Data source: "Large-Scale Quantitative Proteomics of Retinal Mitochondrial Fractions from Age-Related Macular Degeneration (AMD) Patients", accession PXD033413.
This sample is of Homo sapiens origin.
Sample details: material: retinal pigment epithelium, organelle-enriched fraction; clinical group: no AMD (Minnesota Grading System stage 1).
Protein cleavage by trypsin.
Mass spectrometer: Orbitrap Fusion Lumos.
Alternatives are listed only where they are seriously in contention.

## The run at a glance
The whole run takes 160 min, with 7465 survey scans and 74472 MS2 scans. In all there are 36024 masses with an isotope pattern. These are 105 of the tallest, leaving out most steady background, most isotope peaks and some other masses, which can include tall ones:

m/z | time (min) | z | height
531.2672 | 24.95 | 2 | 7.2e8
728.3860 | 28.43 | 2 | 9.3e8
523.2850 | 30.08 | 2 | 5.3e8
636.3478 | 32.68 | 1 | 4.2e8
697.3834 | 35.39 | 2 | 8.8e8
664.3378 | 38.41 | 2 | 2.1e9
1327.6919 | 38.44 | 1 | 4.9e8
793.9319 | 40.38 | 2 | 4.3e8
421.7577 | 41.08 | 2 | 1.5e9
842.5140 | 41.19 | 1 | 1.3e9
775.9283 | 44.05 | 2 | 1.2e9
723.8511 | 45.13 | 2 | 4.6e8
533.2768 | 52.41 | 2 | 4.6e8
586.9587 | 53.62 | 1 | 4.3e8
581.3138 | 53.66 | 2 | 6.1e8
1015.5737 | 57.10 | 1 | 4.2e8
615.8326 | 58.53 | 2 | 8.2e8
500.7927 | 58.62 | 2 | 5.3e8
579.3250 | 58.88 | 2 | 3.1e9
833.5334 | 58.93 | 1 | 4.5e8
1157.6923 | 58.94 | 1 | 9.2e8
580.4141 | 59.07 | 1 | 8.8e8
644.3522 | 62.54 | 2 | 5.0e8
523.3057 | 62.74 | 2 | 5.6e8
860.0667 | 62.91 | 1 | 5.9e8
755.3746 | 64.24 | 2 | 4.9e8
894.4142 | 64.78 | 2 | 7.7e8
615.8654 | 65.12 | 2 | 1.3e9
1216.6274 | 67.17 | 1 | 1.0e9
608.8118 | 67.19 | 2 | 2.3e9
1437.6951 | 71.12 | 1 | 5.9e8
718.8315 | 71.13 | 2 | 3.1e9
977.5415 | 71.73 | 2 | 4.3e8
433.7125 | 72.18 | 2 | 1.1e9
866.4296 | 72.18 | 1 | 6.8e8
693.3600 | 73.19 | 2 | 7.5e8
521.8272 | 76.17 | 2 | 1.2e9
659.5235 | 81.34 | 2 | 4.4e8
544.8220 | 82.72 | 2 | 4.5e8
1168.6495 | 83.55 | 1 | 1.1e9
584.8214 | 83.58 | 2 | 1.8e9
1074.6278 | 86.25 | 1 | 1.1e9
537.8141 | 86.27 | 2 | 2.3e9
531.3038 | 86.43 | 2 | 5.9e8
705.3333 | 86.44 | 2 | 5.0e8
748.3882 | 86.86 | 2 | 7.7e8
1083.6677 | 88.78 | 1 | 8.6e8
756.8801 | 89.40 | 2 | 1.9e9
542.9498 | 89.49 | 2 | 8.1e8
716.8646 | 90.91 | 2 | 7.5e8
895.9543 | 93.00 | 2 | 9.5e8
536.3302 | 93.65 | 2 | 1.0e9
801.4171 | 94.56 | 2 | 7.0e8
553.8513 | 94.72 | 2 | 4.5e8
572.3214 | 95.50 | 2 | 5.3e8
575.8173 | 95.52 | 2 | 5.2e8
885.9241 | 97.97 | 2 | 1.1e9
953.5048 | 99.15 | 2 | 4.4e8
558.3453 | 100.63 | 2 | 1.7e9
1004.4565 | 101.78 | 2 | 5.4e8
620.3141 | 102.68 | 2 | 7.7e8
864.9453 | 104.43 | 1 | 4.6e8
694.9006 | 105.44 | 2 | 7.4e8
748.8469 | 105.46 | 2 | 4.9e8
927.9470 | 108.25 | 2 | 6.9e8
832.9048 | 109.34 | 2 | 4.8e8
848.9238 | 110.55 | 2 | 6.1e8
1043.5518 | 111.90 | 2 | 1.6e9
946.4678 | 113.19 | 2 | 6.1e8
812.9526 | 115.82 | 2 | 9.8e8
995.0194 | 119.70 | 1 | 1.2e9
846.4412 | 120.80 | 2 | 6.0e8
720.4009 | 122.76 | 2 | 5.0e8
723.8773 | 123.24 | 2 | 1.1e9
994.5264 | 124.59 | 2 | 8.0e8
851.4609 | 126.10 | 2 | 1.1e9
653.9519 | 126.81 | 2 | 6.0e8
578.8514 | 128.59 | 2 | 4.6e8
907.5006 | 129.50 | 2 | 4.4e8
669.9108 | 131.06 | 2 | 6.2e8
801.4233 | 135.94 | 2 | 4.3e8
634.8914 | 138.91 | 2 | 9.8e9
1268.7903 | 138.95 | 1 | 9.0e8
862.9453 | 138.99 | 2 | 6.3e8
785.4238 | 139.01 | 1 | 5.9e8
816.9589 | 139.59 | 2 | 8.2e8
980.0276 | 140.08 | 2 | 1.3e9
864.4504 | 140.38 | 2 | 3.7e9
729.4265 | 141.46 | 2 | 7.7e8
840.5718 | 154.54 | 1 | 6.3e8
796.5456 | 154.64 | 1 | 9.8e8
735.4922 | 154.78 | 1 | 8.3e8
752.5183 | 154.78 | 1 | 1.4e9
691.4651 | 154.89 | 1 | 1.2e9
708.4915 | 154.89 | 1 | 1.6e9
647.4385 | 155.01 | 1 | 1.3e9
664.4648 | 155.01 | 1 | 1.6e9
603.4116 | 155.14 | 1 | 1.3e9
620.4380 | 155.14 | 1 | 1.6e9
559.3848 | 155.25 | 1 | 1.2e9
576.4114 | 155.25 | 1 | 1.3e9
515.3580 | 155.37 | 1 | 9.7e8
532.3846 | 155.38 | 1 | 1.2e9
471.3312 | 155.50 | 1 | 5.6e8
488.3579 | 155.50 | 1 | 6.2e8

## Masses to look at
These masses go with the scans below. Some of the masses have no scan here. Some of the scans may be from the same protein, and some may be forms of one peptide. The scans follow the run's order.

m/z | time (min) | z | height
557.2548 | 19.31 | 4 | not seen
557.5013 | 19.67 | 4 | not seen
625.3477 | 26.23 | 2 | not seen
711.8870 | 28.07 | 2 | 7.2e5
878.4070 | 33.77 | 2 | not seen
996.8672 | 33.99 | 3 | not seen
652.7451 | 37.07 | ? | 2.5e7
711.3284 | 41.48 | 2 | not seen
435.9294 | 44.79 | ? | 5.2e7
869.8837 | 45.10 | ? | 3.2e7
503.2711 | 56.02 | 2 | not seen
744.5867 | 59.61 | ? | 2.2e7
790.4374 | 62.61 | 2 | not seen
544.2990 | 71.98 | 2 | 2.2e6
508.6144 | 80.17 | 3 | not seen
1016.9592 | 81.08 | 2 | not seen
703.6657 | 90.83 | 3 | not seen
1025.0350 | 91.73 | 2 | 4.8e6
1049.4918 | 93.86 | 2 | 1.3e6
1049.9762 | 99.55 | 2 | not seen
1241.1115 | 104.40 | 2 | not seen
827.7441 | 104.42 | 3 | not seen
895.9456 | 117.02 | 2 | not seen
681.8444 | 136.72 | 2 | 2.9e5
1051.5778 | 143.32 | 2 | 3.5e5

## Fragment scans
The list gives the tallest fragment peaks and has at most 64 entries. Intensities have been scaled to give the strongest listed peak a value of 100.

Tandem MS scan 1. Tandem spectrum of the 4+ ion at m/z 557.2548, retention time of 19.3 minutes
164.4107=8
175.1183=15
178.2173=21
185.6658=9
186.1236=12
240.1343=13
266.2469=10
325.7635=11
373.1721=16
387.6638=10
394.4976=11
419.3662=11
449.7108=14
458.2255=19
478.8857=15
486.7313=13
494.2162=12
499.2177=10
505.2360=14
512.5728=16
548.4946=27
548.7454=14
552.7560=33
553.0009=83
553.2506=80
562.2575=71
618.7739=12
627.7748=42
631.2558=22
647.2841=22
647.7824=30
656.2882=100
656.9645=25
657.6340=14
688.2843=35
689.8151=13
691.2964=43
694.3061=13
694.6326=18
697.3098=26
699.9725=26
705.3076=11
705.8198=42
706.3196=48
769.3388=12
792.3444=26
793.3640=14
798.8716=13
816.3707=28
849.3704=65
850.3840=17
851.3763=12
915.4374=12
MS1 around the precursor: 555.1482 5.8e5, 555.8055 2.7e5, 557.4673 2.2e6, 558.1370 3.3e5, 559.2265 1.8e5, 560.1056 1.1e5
Plausible peptides:
1) KEDEEGKVGPGNHGTEGSGGER (prob. 99%)
Identified fragments: 175.1183 = y(1); 186.1236 = int(GK); 240.1343 = b(2)-H2O; 373.1721 = b(3); 449.7108 = b(8)-NH3++; 458.2255 = b(8)++; 478.8857 = b(14)+++; 486.7313 = b(9)++; 505.2360 = y(5); 512.5728 = b(15)+++; 552.7560 = precursor-H2O++++; 553.0009 = precursor-NH3++++; 553.2506 = precursor-NH3++++ isotope; 562.2575 = y(6); 618.7739 = y(13)-H2O++; 627.7748 = y(13)++; 631.2558 = b(5); 647.2841 = y(14)-H2O++; 647.7824 = y(14)-NH3++; 656.2882 = y(14)++; 656.9645 = y(20)+++; 688.2843 = b(6); 691.2964 = y(7); 697.3098 = y(15)-NH3++; 699.9725 = y(21)+++; 705.8198 = y(15)++; 706.3196 = y(15)++ isotope; 792.3444 = y(8); 816.3707 = b(7); 849.3704 = y(9); 915.4374 = b(8)

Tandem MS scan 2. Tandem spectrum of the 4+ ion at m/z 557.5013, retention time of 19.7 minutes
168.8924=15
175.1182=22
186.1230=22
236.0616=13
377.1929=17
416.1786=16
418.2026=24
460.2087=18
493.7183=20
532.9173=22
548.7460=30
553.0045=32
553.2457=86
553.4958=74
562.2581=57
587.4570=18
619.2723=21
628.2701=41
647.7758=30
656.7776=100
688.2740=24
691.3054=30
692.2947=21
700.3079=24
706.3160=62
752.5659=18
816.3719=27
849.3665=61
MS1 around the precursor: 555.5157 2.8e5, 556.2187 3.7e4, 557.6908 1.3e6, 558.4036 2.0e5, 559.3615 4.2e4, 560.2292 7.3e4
Against scan 1, this peptide measures about 0.99 Da heavier. Shared peaks include scan 1's b(6), b(7), y(1), y(6), y(7) and y(9). Shifted by that mass, divided by the ion's charge: scan 1's y(13)++ to 628.2701, y(14)++ to 656.7776, y(15)++ to 706.3160, y(21)+++ to 700.3079.
Plausible peptides:
1) KEDEEGKVGPGN[Deamidated]HGTEGSGGER (prob. 95%)
Identified fragments: 175.1182 = y(1); 186.1230 = int(GK); 416.1786 = y(9)-H2O++; 418.2026 = y(4); 460.2087 = b(13)+++; 493.7183 = y(10)++; 532.9173 = y(17)+++; 553.0045 = precursor-H2O++++; 553.2457 = precursor-NH3++++; 553.4958 = precursor-NH3++++ isotope; 562.2581 = y(6); 619.2723 = y(13)-H2O++; 628.2701 = y(13)++; 647.7758 = y(14)-H2O++; 656.7776 = y(14)++; 688.2740 = b(6); 691.3054 = y(7); 700.3079 = y(21)+++; 706.3160 = y(15)++; 816.3719 = b(7); 849.3665 = y(9)

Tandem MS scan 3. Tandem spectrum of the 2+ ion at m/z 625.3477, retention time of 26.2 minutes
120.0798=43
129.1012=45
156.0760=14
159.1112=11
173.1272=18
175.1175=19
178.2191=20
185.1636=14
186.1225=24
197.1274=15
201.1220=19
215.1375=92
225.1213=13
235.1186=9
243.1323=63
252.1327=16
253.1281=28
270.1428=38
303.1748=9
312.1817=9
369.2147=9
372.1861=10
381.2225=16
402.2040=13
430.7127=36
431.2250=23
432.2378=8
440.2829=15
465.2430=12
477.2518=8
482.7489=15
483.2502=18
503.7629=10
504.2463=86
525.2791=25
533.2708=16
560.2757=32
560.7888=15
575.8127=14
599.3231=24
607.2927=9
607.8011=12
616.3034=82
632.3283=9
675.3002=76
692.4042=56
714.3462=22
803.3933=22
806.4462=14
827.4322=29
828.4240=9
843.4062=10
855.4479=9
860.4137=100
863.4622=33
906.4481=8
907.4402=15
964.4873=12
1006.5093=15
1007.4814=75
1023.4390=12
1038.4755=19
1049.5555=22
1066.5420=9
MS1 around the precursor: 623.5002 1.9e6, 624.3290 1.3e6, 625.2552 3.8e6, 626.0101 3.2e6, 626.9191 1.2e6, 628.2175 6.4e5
Plausible peptides:
1) VTSVGNPTIKPH (prob. 99%)
Identified fragments: 156.0760 = y(1); 173.1272 = a(2); 201.1220 = b(2); 235.1186 = y(2)-H2O; 253.1281 = y(2); 270.1428 = b(3)-H2O; 369.2147 = b(4)-H2O; 381.2225 = y(3); 432.2378 = y(8)++; 575.8127 = y(11)++; 692.4042 = y(6); 806.4462 = y(7); 863.4622 = y(8)

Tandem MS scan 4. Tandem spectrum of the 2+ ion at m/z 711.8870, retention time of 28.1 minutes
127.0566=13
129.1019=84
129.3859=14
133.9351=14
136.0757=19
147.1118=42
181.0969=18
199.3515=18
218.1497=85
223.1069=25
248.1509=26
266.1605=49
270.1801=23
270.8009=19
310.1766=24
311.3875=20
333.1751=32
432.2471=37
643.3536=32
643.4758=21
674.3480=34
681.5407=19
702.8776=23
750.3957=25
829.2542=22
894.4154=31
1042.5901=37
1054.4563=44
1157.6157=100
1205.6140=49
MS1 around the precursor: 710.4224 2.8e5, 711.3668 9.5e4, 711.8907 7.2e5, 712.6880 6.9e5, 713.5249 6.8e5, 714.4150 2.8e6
Plausible peptides:
1) HKDLQQQLVDAK (prob. 99%)
Identified fragments: 129.1019 = y(1)-H2O; 147.1118 = y(1); 218.1497 = y(2); 248.1509 = b(2)-H2O; 266.1605 = b(2); 333.1751 = y(3); 432.2471 = y(4); 643.3536 = y(11)++; 702.8776 = precursor-H2O++; 750.3957 = b(6); 1042.5901 = y(9); 1157.6157 = y(10); 1205.6140 = b(10)

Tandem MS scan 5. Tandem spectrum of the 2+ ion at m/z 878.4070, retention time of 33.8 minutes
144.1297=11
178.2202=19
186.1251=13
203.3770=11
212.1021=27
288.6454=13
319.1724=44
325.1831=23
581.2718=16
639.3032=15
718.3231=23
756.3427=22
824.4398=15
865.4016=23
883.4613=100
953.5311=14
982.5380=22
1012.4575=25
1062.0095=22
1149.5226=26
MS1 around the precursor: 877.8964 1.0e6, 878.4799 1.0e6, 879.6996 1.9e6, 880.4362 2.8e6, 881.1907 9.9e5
Plausible peptides:
1) LNQHNHFFHFDGSR (prob. 90%)
Identified fragments: 319.1724 = y(3); 581.2718 = y(5); 718.3231 = y(6); 756.3427 = y(12)-NH3++; 865.4016 = y(7); 1012.4575 = y(8); 1149.5226 = y(9)

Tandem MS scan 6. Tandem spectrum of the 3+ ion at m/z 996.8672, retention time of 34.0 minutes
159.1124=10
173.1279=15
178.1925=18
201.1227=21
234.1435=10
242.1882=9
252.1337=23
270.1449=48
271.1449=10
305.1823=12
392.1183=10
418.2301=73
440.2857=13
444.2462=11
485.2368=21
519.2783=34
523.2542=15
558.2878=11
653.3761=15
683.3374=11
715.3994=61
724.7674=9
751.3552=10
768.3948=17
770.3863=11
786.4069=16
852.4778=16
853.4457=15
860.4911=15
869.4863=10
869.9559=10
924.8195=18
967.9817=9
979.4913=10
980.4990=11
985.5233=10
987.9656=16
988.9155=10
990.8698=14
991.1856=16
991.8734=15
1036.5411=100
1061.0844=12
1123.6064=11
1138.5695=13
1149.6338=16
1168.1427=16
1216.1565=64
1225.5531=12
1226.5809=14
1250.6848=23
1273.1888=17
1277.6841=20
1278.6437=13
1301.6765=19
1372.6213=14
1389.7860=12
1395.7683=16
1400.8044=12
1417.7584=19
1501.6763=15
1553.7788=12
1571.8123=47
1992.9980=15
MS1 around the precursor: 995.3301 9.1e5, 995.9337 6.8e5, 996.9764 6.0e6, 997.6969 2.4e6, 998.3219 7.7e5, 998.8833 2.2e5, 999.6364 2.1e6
Plausible peptides:
1) VTSVGNPTIKPHSVPSHTLPSHPVTPSSK (prob. 90%)
Identified fragments: 173.1279 = a(2); 201.1227 = b(2); 234.1435 = y(2); 242.1882 = int(IK); 270.1449 = b(3)-H2O; 418.2301 = y(4); 440.2857 = int(PTIK); 444.2462 = b(5); 519.2783 = y(5); 558.2878 = b(6); 715.3994 = y(7); 786.4069 = y(15)++; 869.4863 = b(9); 869.9559 = b(17)++; 990.8698 = precursor-H2O+++; 991.1856 = precursor-NH3+++; 1036.5411 = y(10); 1149.6338 = y(11); 1216.1565 = y(23)++; 1250.6848 = y(12); 1273.1888 = y(24)++; 1277.6841 = b(25)-NH3++; 1301.6765 = y(25)++; 1389.7860 = a(14); 1417.7584 = b(14); 1553.7788 = y(15)-H2O; 1571.8123 = y(15)

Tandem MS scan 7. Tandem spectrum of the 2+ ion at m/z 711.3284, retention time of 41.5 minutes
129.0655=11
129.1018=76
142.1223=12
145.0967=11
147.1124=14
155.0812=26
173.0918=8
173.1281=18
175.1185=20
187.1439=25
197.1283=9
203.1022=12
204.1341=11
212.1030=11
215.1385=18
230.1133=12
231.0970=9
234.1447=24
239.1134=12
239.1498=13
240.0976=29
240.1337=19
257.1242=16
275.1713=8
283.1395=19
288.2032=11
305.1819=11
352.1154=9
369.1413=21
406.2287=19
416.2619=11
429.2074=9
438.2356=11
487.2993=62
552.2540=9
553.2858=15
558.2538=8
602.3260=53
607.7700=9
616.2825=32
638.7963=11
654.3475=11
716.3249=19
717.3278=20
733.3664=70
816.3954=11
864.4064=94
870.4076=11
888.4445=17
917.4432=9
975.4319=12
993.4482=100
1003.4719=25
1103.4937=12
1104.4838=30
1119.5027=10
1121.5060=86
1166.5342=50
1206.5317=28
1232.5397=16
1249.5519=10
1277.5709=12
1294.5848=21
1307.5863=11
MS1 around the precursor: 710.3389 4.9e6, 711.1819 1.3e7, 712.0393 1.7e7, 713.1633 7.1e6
Plausible peptides:
1) ATQQEMMDAQLR (prob. 99%)
Identified fragments: 145.0967 = a(2); 155.0812 = b(2)-H2O; 173.0918 = b(2); 175.1185 = y(1); 212.1030 = int(TQ-H2O); 230.1133 = int(TQ); 257.1242 = int(QQ); 283.1395 = b(3)-H2O; 288.2032 = y(2); 416.2619 = y(3); 429.2074 = b(4); 487.2993 = y(4); 552.2540 = y(9)-H2O++; 558.2538 = b(5); 602.3260 = y(5); 616.2825 = y(10)-H2O++; 733.3664 = y(6); 864.4064 = y(7); 975.4319 = y(8)-H2O; 993.4482 = y(8); 1103.4937 = y(9)-H2O; 1104.4838 = y(9)-NH3; 1121.5060 = y(9); 1232.5397 = y(10)-NH3

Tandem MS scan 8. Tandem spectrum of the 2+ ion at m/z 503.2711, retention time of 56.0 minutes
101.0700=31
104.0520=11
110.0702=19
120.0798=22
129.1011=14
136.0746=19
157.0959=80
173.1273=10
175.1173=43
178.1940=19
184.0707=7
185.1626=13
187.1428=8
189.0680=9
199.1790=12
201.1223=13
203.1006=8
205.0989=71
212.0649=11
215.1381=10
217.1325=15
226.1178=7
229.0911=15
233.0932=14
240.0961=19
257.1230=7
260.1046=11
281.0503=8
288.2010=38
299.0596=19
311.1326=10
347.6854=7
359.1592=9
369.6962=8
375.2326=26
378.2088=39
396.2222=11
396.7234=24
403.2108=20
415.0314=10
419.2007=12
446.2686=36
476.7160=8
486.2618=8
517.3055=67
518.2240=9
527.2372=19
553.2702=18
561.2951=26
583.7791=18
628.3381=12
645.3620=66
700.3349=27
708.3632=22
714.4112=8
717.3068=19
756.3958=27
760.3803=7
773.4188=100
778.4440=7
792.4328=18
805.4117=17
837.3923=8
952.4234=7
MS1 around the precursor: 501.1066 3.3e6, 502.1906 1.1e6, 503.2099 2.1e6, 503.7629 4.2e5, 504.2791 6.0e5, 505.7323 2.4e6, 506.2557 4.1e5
Plausible peptides:
1) ISPFASDIR (prob. 95%)
Identified fragments: 120.0798 = immonium F; 173.1273 = a(2); 175.1173 = y(1); 201.1223 = b(2); 288.2010 = y(2); 403.2108 = y(7)++; 561.2951 = y(5); 708.3632 = y(6); 805.4117 = y(7)

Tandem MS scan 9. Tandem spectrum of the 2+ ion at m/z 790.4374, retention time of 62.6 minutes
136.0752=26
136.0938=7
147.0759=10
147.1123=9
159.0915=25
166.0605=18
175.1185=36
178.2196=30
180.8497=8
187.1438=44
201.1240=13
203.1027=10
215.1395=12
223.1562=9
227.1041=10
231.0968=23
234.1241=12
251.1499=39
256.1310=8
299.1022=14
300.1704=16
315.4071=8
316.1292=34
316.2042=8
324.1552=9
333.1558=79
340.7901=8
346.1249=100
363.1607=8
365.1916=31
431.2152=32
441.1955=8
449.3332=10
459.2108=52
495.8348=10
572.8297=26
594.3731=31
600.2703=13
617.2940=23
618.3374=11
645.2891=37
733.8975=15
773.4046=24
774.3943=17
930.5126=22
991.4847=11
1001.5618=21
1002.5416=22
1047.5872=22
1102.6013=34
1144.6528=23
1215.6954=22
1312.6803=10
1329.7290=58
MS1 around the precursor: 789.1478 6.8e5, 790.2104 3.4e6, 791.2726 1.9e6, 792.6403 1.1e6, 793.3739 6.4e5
Plausible peptides:
1) IHNLTAYLQTLHR (prob. 99%)
Identified fragments: 136.0752 = immonium Y; 175.1185 = y(1); 223.1562 = a(2); 251.1499 = b(2); 365.1916 = b(3); 733.8975 = y(12)++; 930.5126 = y(7); 1001.5618 = y(8); 1102.6013 = y(9); 1215.6954 = y(10); 1312.6803 = y(11)-NH3; 1329.7290 = y(11)

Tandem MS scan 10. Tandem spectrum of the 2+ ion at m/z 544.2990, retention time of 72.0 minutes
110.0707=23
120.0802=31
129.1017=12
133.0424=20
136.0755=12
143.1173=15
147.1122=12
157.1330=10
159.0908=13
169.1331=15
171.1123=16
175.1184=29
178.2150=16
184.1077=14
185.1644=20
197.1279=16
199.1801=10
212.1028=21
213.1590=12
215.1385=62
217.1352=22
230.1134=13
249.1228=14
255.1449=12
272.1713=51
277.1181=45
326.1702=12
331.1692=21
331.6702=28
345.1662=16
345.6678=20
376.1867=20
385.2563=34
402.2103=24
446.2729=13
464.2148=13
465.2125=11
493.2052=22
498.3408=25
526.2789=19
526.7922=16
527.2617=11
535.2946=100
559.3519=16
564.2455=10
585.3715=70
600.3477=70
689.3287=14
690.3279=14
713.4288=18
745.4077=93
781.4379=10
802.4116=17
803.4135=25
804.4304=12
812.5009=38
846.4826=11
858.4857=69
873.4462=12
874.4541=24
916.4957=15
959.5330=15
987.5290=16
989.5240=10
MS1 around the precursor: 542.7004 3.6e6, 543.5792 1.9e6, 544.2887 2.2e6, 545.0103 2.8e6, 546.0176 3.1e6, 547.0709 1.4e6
Plausible peptides:
1) QTLC[Carbamidomethyl]SLLPR (prob. 99%)
Identified fragments: 133.0424 = immonium C(cam); 175.1184 = y(1); 212.1028 = b(2)-H2O; 230.1134 = b(2); 255.1449 = y(2)-NH3; 272.1713 = y(2); 326.1702 = b(3)-NH3; 385.2563 = y(3); 498.3408 = y(4); 535.2946 = precursor-H2O++; 585.3715 = y(5); 745.4077 = y(6); 858.4857 = y(7); 959.5330 = y(8)
Another precursor seems to contribute: FEVIPQSIR, charge 2, m/z 544.81; its peaks: 277.1181 = b(2); 376.1867 = b(3); 600.3477 = y(5); 713.4288 = y(6); 812.5009 = y(7)

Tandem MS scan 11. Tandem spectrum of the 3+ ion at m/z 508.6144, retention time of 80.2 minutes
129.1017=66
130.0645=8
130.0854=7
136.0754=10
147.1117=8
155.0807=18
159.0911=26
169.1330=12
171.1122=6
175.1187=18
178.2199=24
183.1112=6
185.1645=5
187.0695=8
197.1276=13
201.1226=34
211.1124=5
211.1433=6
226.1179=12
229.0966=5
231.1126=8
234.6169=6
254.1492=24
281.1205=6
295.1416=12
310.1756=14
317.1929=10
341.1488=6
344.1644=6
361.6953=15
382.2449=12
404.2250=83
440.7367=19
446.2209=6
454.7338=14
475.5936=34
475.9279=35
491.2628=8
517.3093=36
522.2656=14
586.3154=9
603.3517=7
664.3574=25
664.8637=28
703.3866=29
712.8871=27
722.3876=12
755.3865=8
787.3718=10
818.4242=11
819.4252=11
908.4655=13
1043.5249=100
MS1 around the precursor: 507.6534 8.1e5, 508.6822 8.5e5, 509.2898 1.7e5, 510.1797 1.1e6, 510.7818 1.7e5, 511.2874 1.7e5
Plausible peptides:
1) VPGVKPQDWISAAR (prob. 99%)
Identified fragments: 155.0807 = int(PG); 159.0911 = immonium W; 169.1330 = a(2); 175.1187 = y(1); 183.1112 = int(IS-H2O); 197.1276 = b(2); 201.1226 = int(IS); 226.1179 = int(PQ); 254.1492 = b(3); 317.1929 = y(3); 382.2449 = int(PGVK); 404.2250 = y(4); 475.5936 = y(13)+++; 475.9279 = y(13)+++ isotope; 517.3093 = y(5); 522.2656 = y(9)++; 586.3154 = y(10)++; 664.3574 = y(12)++; 664.8637 = y(12)++ isotope; 703.3866 = y(6); 712.8871 = y(13)++; 1043.5249 = y(9)

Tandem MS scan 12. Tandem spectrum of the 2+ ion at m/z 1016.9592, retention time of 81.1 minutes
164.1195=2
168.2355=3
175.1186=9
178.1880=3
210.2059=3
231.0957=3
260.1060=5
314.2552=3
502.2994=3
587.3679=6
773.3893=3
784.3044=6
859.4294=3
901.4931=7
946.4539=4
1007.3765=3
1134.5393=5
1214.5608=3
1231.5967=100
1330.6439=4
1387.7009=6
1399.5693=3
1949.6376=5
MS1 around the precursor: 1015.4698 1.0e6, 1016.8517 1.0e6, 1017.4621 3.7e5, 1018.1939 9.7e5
Plausible peptides:
1) GNTEEDGVPSTSPMEVLDR (prob. 90%)
Identified fragments: 175.1186 = y(1); 231.0957 = int(TE); 502.2994 = y(4); 784.3044 = b(8)-H2O; 859.4294 = y(7); 946.4539 = y(8); 1134.5393 = y(10); 1214.5608 = y(11)-NH3; 1231.5967 = y(11); 1330.6439 = y(12); 1387.7009 = y(13)

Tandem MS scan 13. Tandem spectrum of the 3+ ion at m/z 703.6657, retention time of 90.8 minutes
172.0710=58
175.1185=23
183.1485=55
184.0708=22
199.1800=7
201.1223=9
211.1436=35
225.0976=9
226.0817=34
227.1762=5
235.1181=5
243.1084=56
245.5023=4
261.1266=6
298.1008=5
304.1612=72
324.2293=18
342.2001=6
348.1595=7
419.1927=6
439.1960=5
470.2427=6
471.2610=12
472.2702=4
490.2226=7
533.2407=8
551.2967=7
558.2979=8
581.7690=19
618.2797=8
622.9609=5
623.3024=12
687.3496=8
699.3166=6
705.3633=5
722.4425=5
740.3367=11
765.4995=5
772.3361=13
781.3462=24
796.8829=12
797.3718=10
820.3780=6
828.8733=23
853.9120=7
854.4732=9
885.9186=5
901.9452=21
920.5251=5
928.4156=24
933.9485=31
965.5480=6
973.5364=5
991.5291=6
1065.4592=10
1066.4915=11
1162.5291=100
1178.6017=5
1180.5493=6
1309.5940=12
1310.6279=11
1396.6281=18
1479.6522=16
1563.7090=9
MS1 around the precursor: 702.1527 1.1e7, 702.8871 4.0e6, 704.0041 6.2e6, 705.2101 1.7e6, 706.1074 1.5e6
Plausible peptides:
1) NGAPIIM[Oxidation]SFPHFYQADER (prob. 99%)
Identified fragments: 172.0710 = b(2); 175.1185 = y(1); 183.1485 = int(PI-CO); 199.1800 = int(II-CO); 211.1436 = int(PI); 225.0976 = b(3)-H2O; 226.0817 = b(3)-NH3; 227.1762 = int(II); 235.1181 = int(PH); 243.1084 = b(3); 261.1266 = int(IM[Oxidation]); 304.1612 = y(2); 324.2293 = int(PII); 348.1595 = int(IM[Oxidation]S); 419.1927 = y(3); 439.1960 = int(FYQ); 471.2610 = int(PIIM[Oxidation]); 490.2226 = y(4); 533.2407 = y(8)++; 558.2979 = int(PIIM[Oxidation]S); 581.7690 = y(9)++; 618.2797 = y(5); 622.9609 = y(15)+++; 705.3633 = int(PIIM[Oxidation]SF); 740.3367 = y(12)-CH4SO++; 772.3361 = y(12)++; 781.3462 = y(6); 796.8829 = y(13)-CH4SO++; 828.8733 = y(13)++; 901.9452 = y(15)-CH4SO++; 928.4156 = y(7); 933.9485 = y(15)++; 1065.4592 = y(8); 1162.5291 = y(9); 1309.5940 = y(10); 1310.6279 = b(12)-H2O; 1396.6281 = y(11)

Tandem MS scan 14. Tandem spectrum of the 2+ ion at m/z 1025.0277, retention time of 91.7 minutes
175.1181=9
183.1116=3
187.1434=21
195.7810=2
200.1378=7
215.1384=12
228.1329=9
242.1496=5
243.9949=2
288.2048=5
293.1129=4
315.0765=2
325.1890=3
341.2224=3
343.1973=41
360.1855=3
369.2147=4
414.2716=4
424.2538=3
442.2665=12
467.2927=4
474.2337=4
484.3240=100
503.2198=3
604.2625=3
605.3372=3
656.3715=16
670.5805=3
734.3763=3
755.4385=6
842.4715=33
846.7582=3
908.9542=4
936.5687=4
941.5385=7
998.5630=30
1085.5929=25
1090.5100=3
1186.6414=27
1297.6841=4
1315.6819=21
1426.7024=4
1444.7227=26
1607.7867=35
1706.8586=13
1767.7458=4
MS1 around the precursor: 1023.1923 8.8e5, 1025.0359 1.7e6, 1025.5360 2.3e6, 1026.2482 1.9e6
Plausible peptides:
1) TIQVYEETSGVSVGDPVLR (prob. 99%)
Identified fragments: 175.1181 = y(1); 187.1434 = a(2); 200.1378 = int(QV-CO); 215.1384 = b(2); 228.1329 = int(QV); 242.1496 = int(IQ); 288.2048 = y(2); 293.1129 = int(YE); 325.1890 = b(3)-H2O; 343.1973 = b(3); 414.2716 = a(4); 424.2538 = b(4)-H2O; 442.2665 = b(4); 467.2927 = y(4)-NH3; 484.3240 = y(4); 656.3715 = y(6); 734.3763 = b(6); 755.4385 = y(7); 842.4715 = y(8); 908.9542 = y(17)-H2O++; 941.5385 = y(9); 998.5630 = y(10); 1085.5929 = y(11); 1090.5100 = b(10)-H2O; 1186.6414 = y(12); 1297.6841 = y(13)-H2O; 1315.6819 = y(13); 1426.7024 = y(14)-H2O; 1444.7227 = y(14); 1607.7867 = y(15); 1706.8586 = y(16)

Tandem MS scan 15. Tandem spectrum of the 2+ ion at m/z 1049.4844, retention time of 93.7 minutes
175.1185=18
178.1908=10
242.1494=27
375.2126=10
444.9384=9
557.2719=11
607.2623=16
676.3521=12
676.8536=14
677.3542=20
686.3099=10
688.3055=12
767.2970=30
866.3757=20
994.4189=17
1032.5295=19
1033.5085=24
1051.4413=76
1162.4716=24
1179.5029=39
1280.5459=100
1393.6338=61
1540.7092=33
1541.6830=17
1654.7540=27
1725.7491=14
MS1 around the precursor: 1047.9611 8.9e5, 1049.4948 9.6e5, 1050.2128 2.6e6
Plausible peptides:
1) GALMANFLTQGQVC[Carbamidomethyl]C[Carbamidomethyl]NGTR (prob. 99%)
Identified fragments: 175.1185 = y(1); 242.1494 = b(3); 607.2623 = y(5); 688.3055 = b(7)-NH3; 767.2970 = y(6); 866.3757 = y(7); 994.4189 = y(8); 1051.4413 = y(9); 1162.4716 = y(10)-NH3; 1179.5029 = y(10); 1280.5459 = y(11); 1393.6338 = y(12); 1540.7092 = y(13); 1654.7540 = y(14); 1725.7491 = y(15)

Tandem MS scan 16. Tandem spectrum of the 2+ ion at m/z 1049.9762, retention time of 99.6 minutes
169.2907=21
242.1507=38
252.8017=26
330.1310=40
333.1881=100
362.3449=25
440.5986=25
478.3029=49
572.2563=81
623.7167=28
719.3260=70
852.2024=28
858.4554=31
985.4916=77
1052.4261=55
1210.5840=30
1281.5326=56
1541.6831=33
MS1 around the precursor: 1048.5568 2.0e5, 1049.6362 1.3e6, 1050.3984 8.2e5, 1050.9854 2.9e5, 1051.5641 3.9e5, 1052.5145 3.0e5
Compared with scan 15, this peptide measures about 0.98 Da heavier. Shared peaks include that scan's b(3). Shifted by that mass: scan 15's y(9) to 1052.4261, y(11) to 1281.5326, y(13) to 1541.6831.
Plausible peptides:
1) GALMANFLTQGQVC[Carbamidomethyl]C[Carbamidomethyl]N[Deamidated]GTR (prob. 90%)
Identified fragments: 242.1507 = b(3); 333.1881 = y(3); 1052.4261 = y(9); 1281.5326 = y(11); 1541.6831 = y(13)

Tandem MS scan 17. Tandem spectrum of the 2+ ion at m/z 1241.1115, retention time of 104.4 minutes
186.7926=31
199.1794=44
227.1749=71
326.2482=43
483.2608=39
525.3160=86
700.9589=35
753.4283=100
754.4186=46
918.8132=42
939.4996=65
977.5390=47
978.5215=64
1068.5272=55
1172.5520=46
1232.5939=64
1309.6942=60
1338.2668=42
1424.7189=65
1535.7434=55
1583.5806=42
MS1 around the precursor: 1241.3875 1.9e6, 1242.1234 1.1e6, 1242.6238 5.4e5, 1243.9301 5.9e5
Plausible peptides:
1) ILVSC[Carbamidomethyl]NNQQDLQEWVEHLQK (prob. 90%)
Identified fragments: 199.1794 = a(2); 227.1749 = b(2); 326.2482 = b(3); 525.3160 = y(4); 753.4283 = y(6); 939.4996 = y(7); 1068.5272 = y(8); 1172.5520 = b(10); 1232.5939 = precursor-NH3++; 1309.6942 = y(10); 1424.7189 = y(11); 1535.7434 = y(12)-NH3

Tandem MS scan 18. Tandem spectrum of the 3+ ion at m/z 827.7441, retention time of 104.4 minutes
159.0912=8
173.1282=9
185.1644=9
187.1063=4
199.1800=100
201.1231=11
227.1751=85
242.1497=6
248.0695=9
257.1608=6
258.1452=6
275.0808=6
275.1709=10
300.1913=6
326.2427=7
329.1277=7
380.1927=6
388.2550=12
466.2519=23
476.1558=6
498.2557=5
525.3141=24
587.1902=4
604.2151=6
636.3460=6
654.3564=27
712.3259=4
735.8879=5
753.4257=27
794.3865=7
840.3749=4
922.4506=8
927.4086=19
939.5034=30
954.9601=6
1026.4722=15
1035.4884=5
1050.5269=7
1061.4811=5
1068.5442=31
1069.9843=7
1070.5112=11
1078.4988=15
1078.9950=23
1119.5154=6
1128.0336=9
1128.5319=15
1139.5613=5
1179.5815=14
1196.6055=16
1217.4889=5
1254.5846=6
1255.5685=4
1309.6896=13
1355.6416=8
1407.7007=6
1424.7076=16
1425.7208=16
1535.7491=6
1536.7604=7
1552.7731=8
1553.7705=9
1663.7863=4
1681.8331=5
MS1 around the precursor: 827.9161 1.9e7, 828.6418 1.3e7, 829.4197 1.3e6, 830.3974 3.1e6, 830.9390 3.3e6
The same neutral mass as scan 17, in a different charge state and at about the same time. Recurring here: that scan's b(2), b(3), y(4), y(6), y(7), y(8), y(10) and y(11).
Plausible peptides:
1) ILVSC[Carbamidomethyl]NNQQDLQEWVEHLQK (prob. 99%)
Identified fragments: 159.0912 = immonium W; 187.1063 = int(VS); 199.1800 = a(2); 227.1751 = b(2); 242.1497 = int(LQ); 248.0695 = int(SC[Carbamidomethyl]); 257.1608 = y(2)-H2O; 258.1452 = y(2)-NH3; 275.0808 = int(C[Carbamidomethyl]N); 275.1709 = y(2); 326.2427 = b(3); 380.1927 = int(EHL); 388.2550 = y(3); 476.1558 = int(SC[Carbamidomethyl]NN); 525.3141 = y(4); 636.3460 = y(5)-H2O; 654.3564 = y(5); 753.4257 = y(6); 939.5034 = y(7); 954.9601 = y(15)++; 1026.4722 = y(16)-NH3++; 1050.5269 = y(8)-H2O; 1068.5442 = y(8); 1069.9843 = y(17)-NH3++; 1078.4988 = y(17)++; 1078.9950 = y(17)++ isotope; 1119.5154 = y(18)-NH3++; 1128.0336 = y(18)++; 1128.5319 = y(18)++ isotope; 1179.5815 = y(9)-NH3; 1196.6055 = y(9); 1309.6896 = y(10); 1407.7007 = y(11)-NH3; 1424.7076 = y(11); 1425.7208 = y(11) isotope; 1535.7491 = y(12)-NH3; 1536.7604 = y(12)-NH3 isotope; 1552.7731 = y(12); 1553.7705 = y(12) isotope
Another precursor seems to contribute: SIVTDLVSQMDPHGR, charge 2, m/z 827.91; its peaks: 201.1231 = b(2); 300.1913 = b(3); 466.2519 = y(4); 840.3749 = y(7); 927.4086 = y(8); 1139.5613 = y(10); 1254.5846 = y(11); 1355.6416 = y(12)

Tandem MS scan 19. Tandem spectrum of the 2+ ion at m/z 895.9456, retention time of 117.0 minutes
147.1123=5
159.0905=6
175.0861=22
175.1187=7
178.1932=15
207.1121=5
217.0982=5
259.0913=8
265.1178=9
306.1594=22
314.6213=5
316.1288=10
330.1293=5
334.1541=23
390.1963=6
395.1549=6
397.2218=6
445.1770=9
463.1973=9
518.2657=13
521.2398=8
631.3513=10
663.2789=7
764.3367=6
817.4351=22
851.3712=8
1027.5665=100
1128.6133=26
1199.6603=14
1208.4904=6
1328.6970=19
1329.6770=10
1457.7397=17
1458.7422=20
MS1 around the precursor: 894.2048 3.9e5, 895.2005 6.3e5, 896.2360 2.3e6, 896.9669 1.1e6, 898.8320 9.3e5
Plausible peptides:
1) FWEEATPIWITNQR (prob. 99%)
Identified fragments: 159.0905 = immonium W; 175.1187 = y(1); 259.0913 = int(EE); 306.1594 = a(2); 316.1288 = int(WE); 330.1293 = int(EEA); 334.1541 = b(2); 397.2218 = int(PIW); 463.1973 = b(3); 518.2657 = y(4); 631.3513 = y(5); 663.2789 = b(5); 817.4351 = y(6); 1027.5665 = y(8); 1128.6133 = y(9); 1199.6603 = y(10); 1328.6970 = y(11); 1457.7397 = y(12); 1458.7422 = y(12) isotope

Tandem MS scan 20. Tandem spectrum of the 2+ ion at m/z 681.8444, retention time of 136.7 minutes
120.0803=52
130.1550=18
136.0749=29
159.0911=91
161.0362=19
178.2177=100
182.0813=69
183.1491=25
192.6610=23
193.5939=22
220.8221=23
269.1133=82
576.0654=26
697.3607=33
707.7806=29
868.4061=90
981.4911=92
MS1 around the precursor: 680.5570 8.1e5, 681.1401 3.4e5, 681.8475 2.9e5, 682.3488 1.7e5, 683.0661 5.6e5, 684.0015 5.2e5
Plausible peptides:
1) HFPSVNWLISY (prob. 70%)
Identified fragments: 120.0803 = immonium F; 136.0749 = immonium Y; 159.0911 = immonium W; 182.0813 = y(1); 269.1133 = y(2); 868.4061 = b(7); 981.4911 = b(8)

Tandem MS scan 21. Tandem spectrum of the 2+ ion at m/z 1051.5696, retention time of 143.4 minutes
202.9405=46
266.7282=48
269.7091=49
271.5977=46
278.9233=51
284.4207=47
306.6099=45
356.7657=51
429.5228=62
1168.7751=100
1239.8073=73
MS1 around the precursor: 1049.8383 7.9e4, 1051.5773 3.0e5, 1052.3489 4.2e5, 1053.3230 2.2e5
Plausible peptides:
1) LNDC[Carbamidomethyl]SC[Carbamidomethyl]LASQAILLGILLK (prob. 60%)
Identified fragments: 1168.7751 = y(11); 1239.8073 = y(12)

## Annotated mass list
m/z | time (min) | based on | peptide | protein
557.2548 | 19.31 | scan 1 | KEDEEGKVGPGNHGTEGSGGER | SEC62
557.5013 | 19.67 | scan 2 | KEDEEGKVGPGN[Deamidated]HGTEGSGGER | SEC62
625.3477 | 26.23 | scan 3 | VTSVGNPTIKPH | ARHGEF7
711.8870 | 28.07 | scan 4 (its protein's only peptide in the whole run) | HKDLQQQLVDAK | TXLNA (rests on one peptide)
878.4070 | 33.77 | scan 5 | LNQHNHFFHFDGSR | AMFR
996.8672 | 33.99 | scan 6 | VTSVGNPTIKPHSVPSHTLPSHPVTPSSK | ARHGEF7
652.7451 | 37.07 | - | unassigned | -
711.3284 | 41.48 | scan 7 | ATQQEMMDAQLR | NDUFB7
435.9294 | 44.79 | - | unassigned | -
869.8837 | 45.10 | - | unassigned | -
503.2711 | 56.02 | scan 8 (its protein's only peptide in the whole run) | ISPFASDIR | RD3 (rests on one peptide)
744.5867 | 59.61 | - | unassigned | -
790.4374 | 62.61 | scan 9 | IHNLTAYLQTLHR | VPS11
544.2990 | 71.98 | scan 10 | QTLC[Carbamidomethyl]SLLPR | PHKB
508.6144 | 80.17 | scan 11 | VPGVKPQDWISAAR | EMC7
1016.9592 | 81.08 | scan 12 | GNTEEDGVPSTSPMEVLDR | TSC1
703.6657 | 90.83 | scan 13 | NGAPIIM[Oxidation]SFPHFYQADER | SCARB2
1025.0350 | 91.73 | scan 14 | TIQVYEETSGVSVGDPVLR | ATP6V1A
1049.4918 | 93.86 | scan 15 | GALMANFLTQGQVC[Carbamidomethyl]C[Carbamidomethyl]NGTR | ALDH9A1
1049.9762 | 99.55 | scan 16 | GALMANFLTQGQVC[Carbamidomethyl]C[Carbamidomethyl]N[Deamidated]GTR | ALDH9A1
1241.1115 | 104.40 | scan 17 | ILVSC[Carbamidomethyl]NNQQDLQEWVEHLQK | ARHGEF7
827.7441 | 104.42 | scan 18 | ILVSC[Carbamidomethyl]NNQQDLQEWVEHLQK | ARHGEF7
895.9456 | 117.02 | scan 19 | FWEEATPIWITNQR | ENPP5
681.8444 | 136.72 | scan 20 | HFPSVNWLISY (uncertain) | ATP6V1A, if the peptide is right
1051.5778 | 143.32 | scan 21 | LNDC[Carbamidomethyl]SC[Carbamidomethyl]LASQAILLGILLK (uncertain) | PHKB, if the peptide is right

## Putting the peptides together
- Scans 3, 6, 17 and 18: 3 peptides of Rho guanine nucleotide exchange factor 7 (ARHGEF7, Q14155). These scans cover residues 556-575 and 579-607 of its 803 residues.